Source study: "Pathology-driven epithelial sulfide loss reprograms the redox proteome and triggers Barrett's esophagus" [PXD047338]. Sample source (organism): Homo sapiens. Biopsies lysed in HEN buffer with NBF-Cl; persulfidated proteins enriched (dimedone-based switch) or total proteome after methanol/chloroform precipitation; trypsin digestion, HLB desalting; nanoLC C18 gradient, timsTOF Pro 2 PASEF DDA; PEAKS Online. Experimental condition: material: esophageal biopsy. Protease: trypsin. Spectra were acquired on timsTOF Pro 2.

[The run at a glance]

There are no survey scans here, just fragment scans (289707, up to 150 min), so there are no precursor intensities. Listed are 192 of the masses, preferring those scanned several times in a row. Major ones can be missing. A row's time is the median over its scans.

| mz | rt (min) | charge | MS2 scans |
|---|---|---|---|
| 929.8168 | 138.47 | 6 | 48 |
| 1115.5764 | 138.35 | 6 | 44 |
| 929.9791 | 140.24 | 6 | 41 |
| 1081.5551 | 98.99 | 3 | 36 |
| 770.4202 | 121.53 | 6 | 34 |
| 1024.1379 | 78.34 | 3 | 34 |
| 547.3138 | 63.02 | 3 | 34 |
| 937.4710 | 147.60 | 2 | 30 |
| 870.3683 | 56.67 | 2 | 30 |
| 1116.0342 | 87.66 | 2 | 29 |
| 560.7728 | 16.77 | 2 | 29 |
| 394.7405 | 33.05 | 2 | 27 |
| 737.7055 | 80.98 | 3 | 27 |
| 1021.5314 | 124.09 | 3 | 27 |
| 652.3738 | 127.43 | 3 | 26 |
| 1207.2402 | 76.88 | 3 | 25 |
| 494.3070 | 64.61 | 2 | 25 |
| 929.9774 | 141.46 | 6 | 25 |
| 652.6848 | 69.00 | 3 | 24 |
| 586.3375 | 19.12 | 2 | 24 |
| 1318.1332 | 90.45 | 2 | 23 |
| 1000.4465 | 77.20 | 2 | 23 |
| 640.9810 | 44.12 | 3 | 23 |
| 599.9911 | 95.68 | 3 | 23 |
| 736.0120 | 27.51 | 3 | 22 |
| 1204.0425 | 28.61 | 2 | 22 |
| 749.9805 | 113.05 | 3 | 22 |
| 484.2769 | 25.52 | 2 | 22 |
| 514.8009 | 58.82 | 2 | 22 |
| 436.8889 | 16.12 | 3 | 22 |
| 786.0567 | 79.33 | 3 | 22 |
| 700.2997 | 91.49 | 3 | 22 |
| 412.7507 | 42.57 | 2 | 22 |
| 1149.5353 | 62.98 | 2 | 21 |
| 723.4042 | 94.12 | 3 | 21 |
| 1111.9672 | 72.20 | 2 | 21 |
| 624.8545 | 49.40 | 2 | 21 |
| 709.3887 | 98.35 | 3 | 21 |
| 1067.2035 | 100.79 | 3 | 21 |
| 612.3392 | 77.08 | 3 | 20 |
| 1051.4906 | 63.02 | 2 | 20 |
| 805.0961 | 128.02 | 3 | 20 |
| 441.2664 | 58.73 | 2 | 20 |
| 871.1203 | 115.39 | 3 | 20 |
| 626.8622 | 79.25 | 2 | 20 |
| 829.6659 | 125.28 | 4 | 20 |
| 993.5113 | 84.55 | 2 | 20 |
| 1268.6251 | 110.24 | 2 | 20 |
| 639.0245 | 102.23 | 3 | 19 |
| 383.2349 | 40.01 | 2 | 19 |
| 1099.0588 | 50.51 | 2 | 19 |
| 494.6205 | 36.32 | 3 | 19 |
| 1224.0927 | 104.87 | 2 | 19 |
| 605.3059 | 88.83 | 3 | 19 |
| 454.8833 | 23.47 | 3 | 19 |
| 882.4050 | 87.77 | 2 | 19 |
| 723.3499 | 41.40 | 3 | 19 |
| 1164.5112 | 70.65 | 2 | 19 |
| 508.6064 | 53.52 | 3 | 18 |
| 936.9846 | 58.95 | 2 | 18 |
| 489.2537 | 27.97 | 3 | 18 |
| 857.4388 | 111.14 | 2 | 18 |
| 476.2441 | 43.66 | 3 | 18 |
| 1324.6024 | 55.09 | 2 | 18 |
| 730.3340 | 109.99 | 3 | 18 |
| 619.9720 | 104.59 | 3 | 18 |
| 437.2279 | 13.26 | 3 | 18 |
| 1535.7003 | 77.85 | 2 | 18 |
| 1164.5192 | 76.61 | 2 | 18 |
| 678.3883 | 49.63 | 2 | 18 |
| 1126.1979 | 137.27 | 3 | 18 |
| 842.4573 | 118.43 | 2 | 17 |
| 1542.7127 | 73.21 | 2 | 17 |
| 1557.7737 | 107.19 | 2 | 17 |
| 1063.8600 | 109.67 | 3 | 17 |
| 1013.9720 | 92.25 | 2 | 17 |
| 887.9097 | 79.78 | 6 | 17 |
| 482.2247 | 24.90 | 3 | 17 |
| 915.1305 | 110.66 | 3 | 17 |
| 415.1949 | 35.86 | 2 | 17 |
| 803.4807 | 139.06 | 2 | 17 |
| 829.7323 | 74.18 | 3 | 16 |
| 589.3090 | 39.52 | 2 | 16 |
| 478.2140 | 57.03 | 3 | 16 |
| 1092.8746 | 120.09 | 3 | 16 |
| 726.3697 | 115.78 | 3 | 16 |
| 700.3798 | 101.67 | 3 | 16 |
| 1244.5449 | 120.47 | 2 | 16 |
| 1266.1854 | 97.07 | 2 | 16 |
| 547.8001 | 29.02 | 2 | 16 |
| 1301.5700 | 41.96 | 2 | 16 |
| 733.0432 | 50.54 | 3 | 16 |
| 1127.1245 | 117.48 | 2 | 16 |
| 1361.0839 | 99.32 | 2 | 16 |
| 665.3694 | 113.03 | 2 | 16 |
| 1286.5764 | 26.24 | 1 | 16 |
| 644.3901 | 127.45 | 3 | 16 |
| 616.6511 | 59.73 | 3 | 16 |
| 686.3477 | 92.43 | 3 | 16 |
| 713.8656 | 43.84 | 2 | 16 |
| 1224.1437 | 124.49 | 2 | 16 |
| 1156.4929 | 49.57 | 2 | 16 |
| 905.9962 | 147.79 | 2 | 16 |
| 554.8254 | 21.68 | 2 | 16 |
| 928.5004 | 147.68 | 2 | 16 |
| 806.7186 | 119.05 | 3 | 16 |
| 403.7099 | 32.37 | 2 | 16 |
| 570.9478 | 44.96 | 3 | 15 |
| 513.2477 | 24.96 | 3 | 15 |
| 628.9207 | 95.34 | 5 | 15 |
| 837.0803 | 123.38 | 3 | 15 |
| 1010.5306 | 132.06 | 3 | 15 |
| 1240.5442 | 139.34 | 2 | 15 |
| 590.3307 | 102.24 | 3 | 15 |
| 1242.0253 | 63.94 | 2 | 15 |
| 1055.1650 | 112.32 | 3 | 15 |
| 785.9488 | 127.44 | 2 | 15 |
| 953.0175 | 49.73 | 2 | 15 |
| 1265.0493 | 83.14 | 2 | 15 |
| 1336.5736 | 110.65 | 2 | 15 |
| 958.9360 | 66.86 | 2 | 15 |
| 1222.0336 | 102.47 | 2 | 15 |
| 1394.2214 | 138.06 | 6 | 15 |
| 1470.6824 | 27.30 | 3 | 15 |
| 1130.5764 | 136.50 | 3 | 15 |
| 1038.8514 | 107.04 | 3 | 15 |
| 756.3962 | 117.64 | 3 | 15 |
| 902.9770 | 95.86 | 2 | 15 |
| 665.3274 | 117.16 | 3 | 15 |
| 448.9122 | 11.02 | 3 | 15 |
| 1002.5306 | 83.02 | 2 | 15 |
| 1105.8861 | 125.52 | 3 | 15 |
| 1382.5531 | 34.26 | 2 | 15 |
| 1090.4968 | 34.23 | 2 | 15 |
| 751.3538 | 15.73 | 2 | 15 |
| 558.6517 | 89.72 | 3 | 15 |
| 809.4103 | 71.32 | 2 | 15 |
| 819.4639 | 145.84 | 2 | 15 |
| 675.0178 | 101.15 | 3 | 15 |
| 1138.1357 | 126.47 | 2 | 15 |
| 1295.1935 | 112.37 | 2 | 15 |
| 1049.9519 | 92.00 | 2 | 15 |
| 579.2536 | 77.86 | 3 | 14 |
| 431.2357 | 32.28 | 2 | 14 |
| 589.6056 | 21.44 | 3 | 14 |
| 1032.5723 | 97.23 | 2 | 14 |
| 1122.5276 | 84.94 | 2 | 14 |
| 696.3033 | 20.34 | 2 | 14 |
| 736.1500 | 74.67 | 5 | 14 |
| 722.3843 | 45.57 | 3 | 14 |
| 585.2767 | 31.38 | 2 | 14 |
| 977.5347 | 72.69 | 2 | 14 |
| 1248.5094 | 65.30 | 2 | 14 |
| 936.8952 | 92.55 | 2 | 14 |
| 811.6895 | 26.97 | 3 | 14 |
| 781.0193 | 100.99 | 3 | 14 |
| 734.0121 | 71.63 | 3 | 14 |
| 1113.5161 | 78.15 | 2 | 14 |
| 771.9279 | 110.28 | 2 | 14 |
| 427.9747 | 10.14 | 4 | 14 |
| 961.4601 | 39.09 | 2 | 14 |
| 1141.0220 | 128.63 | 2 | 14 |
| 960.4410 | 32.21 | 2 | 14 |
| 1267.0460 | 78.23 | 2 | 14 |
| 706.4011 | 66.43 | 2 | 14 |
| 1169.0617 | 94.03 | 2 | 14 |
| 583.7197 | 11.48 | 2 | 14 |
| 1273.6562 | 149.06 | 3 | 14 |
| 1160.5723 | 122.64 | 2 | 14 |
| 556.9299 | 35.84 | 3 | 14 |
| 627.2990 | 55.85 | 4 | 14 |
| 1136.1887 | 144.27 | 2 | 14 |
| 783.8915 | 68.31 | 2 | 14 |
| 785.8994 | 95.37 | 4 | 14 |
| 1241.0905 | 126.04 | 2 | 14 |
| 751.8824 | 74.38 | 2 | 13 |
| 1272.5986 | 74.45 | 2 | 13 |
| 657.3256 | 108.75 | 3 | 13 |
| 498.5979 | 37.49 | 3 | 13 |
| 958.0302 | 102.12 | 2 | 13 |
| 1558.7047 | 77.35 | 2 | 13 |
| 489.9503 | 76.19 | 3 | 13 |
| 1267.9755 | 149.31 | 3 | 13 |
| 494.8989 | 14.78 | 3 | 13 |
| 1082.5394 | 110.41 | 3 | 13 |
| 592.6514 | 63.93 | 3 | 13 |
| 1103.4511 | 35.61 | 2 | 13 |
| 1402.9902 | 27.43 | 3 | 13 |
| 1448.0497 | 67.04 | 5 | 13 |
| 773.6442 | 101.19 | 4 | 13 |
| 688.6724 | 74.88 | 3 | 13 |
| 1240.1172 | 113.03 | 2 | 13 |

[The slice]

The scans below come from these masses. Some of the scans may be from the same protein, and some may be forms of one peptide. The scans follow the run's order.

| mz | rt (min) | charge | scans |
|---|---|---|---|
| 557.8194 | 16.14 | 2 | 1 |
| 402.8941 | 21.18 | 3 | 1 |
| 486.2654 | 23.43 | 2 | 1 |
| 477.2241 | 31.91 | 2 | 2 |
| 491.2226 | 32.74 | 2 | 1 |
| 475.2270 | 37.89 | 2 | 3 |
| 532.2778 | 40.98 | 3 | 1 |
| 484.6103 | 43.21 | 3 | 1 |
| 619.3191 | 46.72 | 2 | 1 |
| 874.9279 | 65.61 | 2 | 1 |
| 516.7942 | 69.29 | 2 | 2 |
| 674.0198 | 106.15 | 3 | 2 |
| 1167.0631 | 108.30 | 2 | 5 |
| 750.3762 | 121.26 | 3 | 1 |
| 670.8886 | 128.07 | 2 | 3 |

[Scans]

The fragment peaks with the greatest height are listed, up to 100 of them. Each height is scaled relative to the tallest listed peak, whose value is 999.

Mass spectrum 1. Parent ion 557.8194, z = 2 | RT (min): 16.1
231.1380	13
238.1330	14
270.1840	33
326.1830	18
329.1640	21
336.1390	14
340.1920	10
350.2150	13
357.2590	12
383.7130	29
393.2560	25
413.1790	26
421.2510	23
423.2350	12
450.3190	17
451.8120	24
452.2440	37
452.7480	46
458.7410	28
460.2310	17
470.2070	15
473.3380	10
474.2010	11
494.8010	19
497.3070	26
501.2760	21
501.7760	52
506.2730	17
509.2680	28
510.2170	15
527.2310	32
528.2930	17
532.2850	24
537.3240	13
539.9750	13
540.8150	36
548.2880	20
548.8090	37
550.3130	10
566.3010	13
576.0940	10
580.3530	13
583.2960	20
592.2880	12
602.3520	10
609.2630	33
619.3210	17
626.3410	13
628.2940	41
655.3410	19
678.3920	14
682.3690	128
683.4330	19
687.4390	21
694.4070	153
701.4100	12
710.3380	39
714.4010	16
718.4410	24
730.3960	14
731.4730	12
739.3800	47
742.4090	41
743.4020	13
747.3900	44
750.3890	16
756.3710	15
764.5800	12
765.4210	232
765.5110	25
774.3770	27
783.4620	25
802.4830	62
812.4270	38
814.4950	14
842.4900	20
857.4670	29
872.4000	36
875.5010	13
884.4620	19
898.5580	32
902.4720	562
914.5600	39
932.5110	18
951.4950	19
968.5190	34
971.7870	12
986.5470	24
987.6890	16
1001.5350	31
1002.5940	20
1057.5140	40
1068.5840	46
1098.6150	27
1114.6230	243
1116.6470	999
Annotation:
ion	m/z
y7	765.4210
y8	902.4720
y9	1001.5350
y9(2+)	501.2760
b3	350.2150
b4	421.2510
b6	682.3690
b7	739.3800
b9	968.5190
y8-18	884.4620
b9-17	951.4950
a4	393.2560
precursor-18(2+)	548.8090
precursor	1114.6230
internal-HANF	470.2070
First choice: LVHANFGTKK - very high

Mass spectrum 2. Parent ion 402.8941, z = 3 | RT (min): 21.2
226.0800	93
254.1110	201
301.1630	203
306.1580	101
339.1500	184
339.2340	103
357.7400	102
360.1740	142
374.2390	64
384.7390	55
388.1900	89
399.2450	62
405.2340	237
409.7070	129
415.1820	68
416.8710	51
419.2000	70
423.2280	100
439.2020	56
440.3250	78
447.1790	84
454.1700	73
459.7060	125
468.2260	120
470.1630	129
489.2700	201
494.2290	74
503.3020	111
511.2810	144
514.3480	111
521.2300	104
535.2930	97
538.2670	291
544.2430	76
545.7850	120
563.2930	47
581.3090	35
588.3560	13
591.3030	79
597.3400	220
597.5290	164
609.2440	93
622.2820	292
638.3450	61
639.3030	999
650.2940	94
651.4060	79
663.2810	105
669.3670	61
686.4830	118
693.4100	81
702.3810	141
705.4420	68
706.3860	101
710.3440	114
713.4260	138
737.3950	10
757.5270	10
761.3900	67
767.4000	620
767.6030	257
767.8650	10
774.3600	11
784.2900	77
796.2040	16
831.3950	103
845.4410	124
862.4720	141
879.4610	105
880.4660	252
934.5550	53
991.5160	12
Annotation:
ion	m/z
y3	423.2280
y4	538.2670
y5	639.3030
y6	767.4000
y7	880.4660
y8(2+)	489.2700
y4-17	521.2300
y5-17	622.2820
y7-18	862.4720
b6-18	651.4060
internal-PLK	339.2340
First choice: KTPLKTDTFR - high

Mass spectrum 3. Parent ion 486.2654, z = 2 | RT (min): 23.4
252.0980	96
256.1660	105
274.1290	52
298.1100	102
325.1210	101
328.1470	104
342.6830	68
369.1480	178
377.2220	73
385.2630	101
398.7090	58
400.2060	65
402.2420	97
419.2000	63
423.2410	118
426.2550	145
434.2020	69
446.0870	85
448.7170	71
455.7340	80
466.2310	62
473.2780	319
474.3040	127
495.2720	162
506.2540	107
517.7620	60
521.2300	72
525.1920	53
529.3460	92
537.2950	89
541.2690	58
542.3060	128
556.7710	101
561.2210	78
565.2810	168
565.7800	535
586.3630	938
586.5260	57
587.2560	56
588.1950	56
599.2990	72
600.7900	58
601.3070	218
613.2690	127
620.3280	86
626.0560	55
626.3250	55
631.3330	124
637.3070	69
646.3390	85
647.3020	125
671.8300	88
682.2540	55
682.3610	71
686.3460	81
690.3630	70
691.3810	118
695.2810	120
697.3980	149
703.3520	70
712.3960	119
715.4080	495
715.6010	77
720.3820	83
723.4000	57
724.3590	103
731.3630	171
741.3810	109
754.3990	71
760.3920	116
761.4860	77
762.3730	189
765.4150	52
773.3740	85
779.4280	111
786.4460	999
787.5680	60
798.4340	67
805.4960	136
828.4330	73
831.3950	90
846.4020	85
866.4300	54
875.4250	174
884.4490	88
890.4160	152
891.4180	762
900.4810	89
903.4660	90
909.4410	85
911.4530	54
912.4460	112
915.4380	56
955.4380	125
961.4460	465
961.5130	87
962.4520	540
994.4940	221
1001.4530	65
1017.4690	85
Annotation:
ion	m/z
y3	402.2420
y4	473.2780
y5	586.3630
y6	715.4080
y7	786.4460
y8	900.4810
y6-18	697.3980
First choice: ANAEIAQVR - very high

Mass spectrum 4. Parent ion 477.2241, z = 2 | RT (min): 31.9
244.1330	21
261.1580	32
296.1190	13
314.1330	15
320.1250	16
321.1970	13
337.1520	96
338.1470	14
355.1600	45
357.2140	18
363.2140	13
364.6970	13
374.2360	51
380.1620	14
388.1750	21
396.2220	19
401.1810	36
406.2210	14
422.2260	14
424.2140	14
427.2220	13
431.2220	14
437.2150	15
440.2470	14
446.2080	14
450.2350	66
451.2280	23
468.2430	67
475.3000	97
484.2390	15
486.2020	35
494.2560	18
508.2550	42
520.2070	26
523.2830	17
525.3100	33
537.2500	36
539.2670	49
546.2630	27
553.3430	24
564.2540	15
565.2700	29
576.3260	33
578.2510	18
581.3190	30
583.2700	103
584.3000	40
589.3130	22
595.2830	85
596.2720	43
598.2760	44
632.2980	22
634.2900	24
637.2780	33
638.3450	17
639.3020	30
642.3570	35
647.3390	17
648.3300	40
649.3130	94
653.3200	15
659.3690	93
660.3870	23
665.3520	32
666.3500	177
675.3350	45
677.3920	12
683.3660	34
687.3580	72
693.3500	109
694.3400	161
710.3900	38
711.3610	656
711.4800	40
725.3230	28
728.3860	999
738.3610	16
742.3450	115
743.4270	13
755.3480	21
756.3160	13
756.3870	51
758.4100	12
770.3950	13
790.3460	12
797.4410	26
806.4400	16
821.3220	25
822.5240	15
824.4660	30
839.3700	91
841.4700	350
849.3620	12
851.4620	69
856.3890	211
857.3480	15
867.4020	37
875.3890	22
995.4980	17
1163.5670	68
Annotation:
ion	m/z
y3	451.2280
y4	508.2550
y5	595.2830
y6	742.3450
y7	856.3890
b4	446.2080
y5-17	578.2510
y6-17	725.3230
y7-17	839.3700
b5-17	486.2020
First choice: PNFSGNW(kyn)K - very low

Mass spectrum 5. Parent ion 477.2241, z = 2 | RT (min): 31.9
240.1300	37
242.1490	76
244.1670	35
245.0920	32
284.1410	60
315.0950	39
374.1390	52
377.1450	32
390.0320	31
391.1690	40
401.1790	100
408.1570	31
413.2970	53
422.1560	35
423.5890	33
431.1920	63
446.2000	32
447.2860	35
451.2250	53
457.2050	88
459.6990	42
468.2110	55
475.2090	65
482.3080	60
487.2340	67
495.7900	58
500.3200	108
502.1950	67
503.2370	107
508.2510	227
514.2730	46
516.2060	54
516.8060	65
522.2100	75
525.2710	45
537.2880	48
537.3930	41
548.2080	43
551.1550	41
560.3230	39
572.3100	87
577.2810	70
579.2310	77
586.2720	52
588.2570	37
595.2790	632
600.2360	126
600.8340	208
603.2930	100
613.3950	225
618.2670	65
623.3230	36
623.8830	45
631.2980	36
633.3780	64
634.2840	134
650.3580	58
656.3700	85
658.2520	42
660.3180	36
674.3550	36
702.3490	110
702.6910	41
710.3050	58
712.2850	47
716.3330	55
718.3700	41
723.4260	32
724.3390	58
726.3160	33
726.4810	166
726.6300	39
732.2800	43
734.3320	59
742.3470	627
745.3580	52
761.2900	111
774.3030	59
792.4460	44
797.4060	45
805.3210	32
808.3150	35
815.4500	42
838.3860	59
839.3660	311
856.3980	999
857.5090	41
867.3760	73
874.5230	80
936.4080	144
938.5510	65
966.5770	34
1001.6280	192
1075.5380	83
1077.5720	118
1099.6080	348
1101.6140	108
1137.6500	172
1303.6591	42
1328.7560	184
Annotation:
ion	m/z
y3	451.2250
y4	508.2510
y5	595.2790
y6	742.3470
y7	856.3980
b4	446.2000
y6-18	724.3390
y7-18	838.3860
y7-17	839.3660
b6-17	600.2360
precursor-18(2+)	468.2110
First choice: PNFSGNW(kyn)K - high

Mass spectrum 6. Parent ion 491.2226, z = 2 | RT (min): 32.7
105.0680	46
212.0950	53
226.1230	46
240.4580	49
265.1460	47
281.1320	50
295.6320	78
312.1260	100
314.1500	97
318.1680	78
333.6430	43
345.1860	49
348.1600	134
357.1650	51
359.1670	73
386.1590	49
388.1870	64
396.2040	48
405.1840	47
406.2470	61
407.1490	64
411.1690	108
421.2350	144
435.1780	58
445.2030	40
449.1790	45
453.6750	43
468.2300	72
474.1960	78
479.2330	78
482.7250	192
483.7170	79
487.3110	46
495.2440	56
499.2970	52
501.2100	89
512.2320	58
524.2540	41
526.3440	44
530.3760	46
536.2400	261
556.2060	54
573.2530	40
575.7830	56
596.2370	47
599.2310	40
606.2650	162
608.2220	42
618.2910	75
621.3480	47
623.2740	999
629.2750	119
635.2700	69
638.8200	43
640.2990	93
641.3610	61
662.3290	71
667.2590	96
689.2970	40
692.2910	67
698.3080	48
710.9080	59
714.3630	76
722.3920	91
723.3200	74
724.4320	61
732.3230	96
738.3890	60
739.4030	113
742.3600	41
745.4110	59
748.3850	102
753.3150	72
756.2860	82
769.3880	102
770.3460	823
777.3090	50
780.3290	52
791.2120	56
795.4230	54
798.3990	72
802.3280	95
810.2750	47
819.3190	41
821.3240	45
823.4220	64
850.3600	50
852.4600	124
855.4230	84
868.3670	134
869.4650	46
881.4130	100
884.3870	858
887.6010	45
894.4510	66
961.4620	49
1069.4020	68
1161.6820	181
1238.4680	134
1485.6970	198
Relative to scan 5, this peptide measures about 28.00 Da heavier. Shifted by that mass: scan 5's y3 to 479.2330, y4 to 536.2400, y5 to 623.2740, y6 to 770.3460, y7 to 884.3870.
Annotation:
ion	m/z
y3	479.2330
y4	536.2400
y5	623.2740
y6	770.3460
y7	884.3870
b3	359.1670
y2-17	348.1600
y6-17	753.3150
First choice: PNFSGNW(diox)K - high

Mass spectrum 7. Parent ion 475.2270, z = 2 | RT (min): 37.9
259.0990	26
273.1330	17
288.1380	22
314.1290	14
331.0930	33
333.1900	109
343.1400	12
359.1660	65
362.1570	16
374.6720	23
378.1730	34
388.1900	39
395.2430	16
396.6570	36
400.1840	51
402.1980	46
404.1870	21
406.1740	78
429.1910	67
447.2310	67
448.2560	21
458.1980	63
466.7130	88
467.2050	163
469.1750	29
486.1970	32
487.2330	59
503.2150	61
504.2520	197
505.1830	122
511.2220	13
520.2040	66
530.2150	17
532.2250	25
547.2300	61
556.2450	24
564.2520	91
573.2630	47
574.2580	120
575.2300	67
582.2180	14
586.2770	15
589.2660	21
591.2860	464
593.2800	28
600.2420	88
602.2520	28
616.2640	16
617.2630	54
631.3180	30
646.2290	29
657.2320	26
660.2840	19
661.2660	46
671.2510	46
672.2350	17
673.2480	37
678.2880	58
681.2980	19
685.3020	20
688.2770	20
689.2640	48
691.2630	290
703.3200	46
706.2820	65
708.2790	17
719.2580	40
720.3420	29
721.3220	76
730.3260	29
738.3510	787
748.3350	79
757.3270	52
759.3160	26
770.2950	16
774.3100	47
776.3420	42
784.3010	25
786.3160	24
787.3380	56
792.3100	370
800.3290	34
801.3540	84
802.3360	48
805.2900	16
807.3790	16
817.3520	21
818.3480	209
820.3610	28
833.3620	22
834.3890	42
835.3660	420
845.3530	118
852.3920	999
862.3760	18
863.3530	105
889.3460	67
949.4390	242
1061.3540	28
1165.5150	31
Relative to scan 5, the neutral mass is about 3.99 Da lighter. Moved by the same mass: that scan's y3 to 447.2310, y4 to 504.2520, y5 to 591.2860, y6 to 738.3510, y7 to 852.3920.
Annotation:
ion	m/z
y2	333.1900
y3	447.2310
y4	504.2520
y5	591.2860
y6	738.3510
y7	852.3920
b3	359.1660
b5	503.2150
b6	617.2630
y5-17	574.2580
y6-18	720.3420
y6-17	721.3220
y7-18	834.3890
y7-17	835.3660
b5-17	486.1970
b6-17	600.2420
b7-17	786.3160
a6	589.2660
precursor-17(2+)	466.7130
precursor	949.4390
internal-SGN	259.0990
First choice: PNFSGNWK - very high

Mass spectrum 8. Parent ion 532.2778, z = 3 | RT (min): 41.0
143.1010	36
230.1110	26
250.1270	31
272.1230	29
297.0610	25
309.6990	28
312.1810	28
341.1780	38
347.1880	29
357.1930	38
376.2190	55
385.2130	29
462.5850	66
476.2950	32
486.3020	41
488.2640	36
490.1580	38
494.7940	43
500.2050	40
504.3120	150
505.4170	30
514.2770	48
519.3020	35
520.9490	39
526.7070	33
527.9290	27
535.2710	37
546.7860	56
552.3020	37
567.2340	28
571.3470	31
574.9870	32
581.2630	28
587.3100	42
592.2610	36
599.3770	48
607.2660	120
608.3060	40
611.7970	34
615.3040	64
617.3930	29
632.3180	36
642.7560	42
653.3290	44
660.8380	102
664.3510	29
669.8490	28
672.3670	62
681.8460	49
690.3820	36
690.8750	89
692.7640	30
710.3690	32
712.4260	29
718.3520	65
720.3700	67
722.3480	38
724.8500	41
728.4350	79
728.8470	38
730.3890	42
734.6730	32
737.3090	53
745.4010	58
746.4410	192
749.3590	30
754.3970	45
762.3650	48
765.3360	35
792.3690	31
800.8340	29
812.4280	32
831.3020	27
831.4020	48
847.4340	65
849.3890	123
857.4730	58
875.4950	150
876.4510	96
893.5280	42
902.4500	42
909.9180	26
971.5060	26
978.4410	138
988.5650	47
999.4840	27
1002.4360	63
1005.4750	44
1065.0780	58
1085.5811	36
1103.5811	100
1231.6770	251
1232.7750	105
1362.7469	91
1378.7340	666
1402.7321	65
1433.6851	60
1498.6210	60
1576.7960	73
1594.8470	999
Annotation:
ion	m/z
y3	376.2190
y4	504.3120
y5	617.3930
y6	746.4410
y7	875.4950
y8	988.5650
y8(2+)	494.7940
y9	1103.5811
y9(2+)	552.3020
y10	1231.6770
y11	1378.7340
y12(2+)	754.3970
b5	607.2660
b6	720.3700
b7	849.3890
b8	978.4410
b11(2+)	660.8380
y4-18	486.3020
y5-18	599.3770
y6-18	728.4350
y7-18	857.4730
y9-18	1085.5811
y12-18(2+)	745.4010
b7-18	831.4020
First choice: SEFKDIEEIKTQK - very high

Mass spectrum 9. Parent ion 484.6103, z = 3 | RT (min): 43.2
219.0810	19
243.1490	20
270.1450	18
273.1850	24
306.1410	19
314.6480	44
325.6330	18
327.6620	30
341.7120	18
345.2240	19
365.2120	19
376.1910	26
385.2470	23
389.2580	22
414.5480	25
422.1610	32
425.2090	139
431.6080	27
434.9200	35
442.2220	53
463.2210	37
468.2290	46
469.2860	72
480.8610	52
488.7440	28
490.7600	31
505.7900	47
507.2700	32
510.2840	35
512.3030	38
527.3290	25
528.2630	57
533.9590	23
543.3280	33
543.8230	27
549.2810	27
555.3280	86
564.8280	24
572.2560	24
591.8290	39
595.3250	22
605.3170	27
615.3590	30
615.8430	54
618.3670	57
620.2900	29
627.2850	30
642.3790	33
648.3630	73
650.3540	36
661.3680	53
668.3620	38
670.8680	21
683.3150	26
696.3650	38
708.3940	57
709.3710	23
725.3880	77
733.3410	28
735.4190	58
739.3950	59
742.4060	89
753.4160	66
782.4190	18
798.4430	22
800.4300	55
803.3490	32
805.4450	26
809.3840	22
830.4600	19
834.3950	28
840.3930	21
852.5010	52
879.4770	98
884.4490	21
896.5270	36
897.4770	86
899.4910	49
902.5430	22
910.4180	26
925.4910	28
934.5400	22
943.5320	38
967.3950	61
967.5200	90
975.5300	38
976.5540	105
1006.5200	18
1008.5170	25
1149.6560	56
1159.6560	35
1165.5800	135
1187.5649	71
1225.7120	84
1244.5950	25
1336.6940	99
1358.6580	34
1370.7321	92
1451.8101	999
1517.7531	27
Annotation:
ion	m/z
y4(2+)	243.1490
y7	800.4300
y8	897.4770
y9(2+)	505.7900
b5	555.3280
b7	753.4160
b8	852.5010
b9	967.5200
y7-18	782.4190
y8-18	879.4770
y10-17	1149.6560
b4-17	425.2090
b7-18	735.4190
b10-18	1006.5200
a5	527.3290
precursor	1451.8101
First choice: DAVRIPTVDGRPR - high

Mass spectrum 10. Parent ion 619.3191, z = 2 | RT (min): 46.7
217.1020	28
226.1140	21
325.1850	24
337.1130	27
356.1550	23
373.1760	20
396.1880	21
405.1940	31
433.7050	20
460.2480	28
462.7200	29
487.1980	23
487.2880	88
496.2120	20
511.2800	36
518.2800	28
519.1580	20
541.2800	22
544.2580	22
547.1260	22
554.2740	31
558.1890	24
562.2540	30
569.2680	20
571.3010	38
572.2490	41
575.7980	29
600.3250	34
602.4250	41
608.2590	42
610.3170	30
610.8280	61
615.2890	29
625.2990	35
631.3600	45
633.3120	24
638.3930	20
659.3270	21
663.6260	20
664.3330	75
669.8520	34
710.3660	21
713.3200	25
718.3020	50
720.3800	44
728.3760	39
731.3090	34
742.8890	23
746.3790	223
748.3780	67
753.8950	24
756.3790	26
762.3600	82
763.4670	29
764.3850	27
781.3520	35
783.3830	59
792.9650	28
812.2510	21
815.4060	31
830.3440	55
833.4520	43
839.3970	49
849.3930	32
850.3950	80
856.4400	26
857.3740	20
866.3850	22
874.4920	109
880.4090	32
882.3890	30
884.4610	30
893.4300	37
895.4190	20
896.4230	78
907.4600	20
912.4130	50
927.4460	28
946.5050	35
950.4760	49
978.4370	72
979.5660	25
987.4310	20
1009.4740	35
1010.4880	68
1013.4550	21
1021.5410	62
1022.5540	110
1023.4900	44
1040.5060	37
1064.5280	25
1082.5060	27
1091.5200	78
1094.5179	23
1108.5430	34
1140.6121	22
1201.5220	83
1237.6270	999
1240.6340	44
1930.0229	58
Compared with scan 8, this peptide measures about 357.19 Da lighter. The peaks in common include that scan's b7 and b8. Shifted by that mass, divided by the ion's charge: that scan's y9 to 746.3790 (y6 here), y10 to 874.4920 (y7 here), y11 to 1021.5410 (y8 here), y12(2+) to 575.7980 (y9(2+) here).
Annotation:
ion	m/z
y4	518.2800
y5	631.3600
y6	746.3790
y7	874.4920
y8	1021.5410
y8(2+)	511.2800
y9(2+)	575.7980
b7	849.3930
b8	978.4370
b9	1091.5200
y6-18	728.3760
precursor-18(2+)	610.3170
precursor	1237.6270
First choice: SEFKDIEEIK - very high

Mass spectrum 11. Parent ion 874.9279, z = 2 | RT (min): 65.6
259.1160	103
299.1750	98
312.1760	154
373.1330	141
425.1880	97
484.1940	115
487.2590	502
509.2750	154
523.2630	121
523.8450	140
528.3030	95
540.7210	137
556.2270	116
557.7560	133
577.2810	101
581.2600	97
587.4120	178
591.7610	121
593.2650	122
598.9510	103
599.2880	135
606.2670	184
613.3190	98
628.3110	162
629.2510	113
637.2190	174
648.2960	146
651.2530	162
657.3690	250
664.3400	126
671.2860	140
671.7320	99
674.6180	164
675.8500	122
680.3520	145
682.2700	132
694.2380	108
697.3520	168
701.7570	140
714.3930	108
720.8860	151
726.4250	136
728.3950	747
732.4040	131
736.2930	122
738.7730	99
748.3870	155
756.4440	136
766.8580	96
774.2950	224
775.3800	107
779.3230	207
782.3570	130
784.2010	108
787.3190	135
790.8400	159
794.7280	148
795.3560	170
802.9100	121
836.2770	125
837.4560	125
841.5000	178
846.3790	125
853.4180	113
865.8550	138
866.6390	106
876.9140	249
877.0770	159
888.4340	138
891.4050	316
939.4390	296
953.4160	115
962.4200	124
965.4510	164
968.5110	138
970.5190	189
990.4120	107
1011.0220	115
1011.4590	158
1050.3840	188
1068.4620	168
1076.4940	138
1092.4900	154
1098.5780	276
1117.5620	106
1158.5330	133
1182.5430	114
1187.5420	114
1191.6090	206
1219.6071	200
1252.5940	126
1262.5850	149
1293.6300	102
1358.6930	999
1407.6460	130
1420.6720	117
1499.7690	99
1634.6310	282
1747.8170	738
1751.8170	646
Annotation:
ion	m/z
y5	487.2590
y7	657.3690
y8	728.3950
y9	841.5000
y10	970.5190
y11	1098.5780
y13	1358.6930
b6	651.2530
b7	779.3230
b10	1092.4900
b12	1262.5850
b4-18	373.1330
First choice: DSSTPYQEIAAVPSAGR - high

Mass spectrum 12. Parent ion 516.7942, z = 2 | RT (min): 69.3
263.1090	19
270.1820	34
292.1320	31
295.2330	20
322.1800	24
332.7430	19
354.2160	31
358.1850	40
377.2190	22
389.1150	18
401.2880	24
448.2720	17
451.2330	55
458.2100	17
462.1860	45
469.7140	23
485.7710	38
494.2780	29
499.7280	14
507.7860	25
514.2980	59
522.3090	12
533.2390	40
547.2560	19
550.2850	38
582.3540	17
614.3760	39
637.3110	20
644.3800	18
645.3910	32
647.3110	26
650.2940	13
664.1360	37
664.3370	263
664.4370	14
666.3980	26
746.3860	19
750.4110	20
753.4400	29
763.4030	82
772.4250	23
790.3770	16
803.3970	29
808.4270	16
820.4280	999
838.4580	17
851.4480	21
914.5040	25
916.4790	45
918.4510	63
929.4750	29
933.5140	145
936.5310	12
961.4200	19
Annotation:
ion	m/z
y3	451.2330
y5	664.3370
y6	763.4030
y7	820.4280
y8	933.5140
b3	270.1820
b6	582.3540
y5-17	647.3110
y6-17	746.3860
y7-17	803.3970
y8-17	916.4790
precursor-18(2+)	507.7860
First choice: VLGVNVM(diox)LR - high

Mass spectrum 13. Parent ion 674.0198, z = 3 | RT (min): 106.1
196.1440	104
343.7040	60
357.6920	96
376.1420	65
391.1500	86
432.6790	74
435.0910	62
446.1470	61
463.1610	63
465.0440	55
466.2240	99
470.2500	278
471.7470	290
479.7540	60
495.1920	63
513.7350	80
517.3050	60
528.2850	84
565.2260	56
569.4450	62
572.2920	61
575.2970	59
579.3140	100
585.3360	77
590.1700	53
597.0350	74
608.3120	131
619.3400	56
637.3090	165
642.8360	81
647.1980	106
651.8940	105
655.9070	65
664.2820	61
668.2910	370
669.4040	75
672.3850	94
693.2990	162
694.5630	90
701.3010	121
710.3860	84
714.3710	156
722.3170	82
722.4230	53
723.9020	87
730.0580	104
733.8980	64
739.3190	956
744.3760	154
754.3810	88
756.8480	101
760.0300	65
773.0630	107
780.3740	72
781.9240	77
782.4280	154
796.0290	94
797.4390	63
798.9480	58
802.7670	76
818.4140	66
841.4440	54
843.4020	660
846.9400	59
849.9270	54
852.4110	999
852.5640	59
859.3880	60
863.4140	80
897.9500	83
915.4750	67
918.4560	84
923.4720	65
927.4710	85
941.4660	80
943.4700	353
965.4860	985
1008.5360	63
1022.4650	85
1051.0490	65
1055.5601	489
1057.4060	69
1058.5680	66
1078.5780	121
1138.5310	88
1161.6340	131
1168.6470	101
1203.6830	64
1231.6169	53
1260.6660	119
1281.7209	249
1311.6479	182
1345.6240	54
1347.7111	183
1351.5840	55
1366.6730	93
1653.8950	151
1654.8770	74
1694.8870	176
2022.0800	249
Annotation:
ion	m/z
y8	852.4110
y9	965.4860
y15(2+)	781.9240
b6	672.3850
b10	1055.5601
b11	1168.6470
b7-18	782.4280
First choice: MLNVTLQGPTLNGTFAQSK - very low

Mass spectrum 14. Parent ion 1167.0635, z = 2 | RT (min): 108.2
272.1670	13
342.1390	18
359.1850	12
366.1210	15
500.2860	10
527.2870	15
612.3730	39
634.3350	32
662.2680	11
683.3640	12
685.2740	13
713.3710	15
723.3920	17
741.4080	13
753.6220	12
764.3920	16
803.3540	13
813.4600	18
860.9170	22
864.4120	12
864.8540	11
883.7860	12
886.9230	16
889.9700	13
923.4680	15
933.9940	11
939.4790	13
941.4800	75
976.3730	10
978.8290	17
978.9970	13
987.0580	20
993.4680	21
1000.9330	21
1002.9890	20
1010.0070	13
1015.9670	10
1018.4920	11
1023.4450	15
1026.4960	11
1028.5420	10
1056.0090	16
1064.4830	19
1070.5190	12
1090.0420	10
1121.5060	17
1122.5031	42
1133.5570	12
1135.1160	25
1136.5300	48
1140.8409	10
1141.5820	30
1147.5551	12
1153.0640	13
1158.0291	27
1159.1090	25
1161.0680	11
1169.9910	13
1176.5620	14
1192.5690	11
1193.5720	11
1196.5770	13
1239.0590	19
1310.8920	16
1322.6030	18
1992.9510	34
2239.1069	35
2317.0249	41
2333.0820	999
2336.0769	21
Annotation:
ion	m/z
y5	634.3350
y7	864.4120
y8	993.4680
y9	1064.4830
y10	1121.5060
y11	1192.5690
b6	612.3730
b7	741.4080
b9	941.4800
b11	1141.5820
b7-18	723.3920
b9-18	923.4680
y11 M+1	1193.5720
First choice: VSLQALEAEAEAGAETEAM(ox)LQR - high

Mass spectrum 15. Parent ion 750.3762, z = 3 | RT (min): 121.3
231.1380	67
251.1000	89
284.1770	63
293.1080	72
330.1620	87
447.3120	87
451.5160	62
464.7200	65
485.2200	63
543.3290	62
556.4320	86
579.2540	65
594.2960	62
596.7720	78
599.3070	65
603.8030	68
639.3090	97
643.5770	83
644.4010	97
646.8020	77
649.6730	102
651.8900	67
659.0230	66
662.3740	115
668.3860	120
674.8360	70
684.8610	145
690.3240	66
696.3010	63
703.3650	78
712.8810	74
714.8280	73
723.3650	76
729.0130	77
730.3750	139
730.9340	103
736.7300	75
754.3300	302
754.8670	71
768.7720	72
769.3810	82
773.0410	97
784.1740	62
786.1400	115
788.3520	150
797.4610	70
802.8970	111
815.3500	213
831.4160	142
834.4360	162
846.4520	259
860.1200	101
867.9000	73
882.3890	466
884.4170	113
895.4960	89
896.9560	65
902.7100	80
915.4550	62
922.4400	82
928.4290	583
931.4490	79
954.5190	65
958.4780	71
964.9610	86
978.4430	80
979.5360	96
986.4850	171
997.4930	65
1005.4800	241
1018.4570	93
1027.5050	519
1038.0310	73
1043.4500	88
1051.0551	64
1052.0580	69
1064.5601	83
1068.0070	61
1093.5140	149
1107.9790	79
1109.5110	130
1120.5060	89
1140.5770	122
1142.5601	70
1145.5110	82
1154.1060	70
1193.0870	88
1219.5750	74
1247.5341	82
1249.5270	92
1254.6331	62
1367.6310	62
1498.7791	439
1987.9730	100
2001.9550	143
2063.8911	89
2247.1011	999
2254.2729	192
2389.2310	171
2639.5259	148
Annotation:
ion	m/z
y5	639.3090
y6	754.3300
y7	882.3890
y9	1109.5110
b7	815.3500
b8	928.4290
b9	1027.5050
b10	1140.5770
b11	1254.6331
y8-17	978.4430
First choice: IYLTADNLVLNLQDESFTR plus an aluminium ion in place of three protons (+23.958 Da), site not determined - low

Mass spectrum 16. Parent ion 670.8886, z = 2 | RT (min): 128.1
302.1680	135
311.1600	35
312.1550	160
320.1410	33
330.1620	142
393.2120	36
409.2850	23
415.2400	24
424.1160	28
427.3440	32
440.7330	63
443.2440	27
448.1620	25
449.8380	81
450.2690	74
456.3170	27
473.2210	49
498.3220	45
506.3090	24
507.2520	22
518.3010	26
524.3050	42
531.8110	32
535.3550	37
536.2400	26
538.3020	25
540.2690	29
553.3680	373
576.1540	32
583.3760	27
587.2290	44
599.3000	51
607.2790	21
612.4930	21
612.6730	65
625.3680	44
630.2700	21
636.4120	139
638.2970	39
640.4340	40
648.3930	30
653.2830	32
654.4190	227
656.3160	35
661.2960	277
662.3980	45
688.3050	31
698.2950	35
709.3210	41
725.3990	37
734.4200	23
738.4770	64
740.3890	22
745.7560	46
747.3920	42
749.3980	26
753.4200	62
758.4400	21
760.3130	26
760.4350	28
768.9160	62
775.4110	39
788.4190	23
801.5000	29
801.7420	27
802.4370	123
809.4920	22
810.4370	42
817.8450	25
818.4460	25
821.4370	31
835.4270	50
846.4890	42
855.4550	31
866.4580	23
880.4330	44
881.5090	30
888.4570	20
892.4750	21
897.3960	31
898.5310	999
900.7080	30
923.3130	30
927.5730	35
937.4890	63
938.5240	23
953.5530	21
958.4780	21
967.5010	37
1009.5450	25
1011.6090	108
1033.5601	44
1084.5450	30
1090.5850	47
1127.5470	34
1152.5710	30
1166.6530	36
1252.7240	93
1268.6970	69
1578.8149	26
Annotation:
ion	m/z
y4	456.3170
y5	553.3680
y6	654.4190
y7	801.5000
y8	898.5310
y9	1011.6090
y9(2+)	506.3090
b3	330.1620
b4	443.2440
b7	788.4190
y6-18	636.4120
y8-17	881.5090
b3-18	312.1550
a3	302.1680
First choice: (ac)-SSILPFTPPIVK - very high

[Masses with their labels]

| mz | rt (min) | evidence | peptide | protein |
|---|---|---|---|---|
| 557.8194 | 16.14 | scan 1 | LVHANFGTKK | TFRC |
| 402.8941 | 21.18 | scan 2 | KTPLKTDTFR | TACC2 |
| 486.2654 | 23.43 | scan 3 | ANAEIAQVR | TACC2 |
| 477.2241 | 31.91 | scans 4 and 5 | PNFSGNW(kyn)K | CRABP2 |
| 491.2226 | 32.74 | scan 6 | PNFSGNW(diox)K | CRABP2 |
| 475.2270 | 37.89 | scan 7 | PNFSGNWK | CRABP2 |
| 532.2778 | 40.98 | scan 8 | SEFKDIEEIKTQK | GJB2 |
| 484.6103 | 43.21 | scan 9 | DAVRIPTVDGRPR | NHSL3 |
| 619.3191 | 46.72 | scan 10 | SEFKDIEEIK | GJB2 |
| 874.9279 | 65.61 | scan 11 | DSSTPYQEIAAVPSAGR | TACC2 |
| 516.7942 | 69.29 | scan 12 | VLGVNVM(diox)LR | CRABP2 |
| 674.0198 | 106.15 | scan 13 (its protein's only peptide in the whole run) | MLNVTLQGPTLNGTFAQSK (only a guess) | BDKRB2, if the peptide is right (rests on one peptide) |
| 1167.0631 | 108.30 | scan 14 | VSLQALEAEAEAGAETEAM(ox)LQR | NHSL3 |
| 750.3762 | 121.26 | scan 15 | IYLTADNLVLNLQDESFTR with an aluminium ion in place of three protons (+23.958 Da) (unlocalised) (only a guess) | PHB2, if the peptide is right |
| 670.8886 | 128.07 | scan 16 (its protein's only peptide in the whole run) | (ac)-SSILPFTPPIVK | SMAD3 (rests on one peptide) |

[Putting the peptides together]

- Scans 2, 3 and 11: 3 peptides of Transforming acidic coiled-coil-containing protein 2 (TACC2, O95359). These scans cover residues 159-175, 2423-2432 and 2888-2896 of its 2948 residues.
- Scans 5, 6, 7 and 12: 2 peptides of Cellular retinoic acid-binding protein 2 (CRABP2, P29373). These scans cover residues 2-9 and 22-30 of its 138 residues. Scan 4 may belong here too.
- Scans 8 and 10: 2 peptides of Gap junction beta-2 protein (GJB2, P29033). These scans cover residues 113-125 of its 226 residues.
- Scans 9 and 14: 2 peptides of NHS-like protein 3 (NHSL3, Q9P206). These scans cover residues 193-205 and 214-235 of its 1035 residues.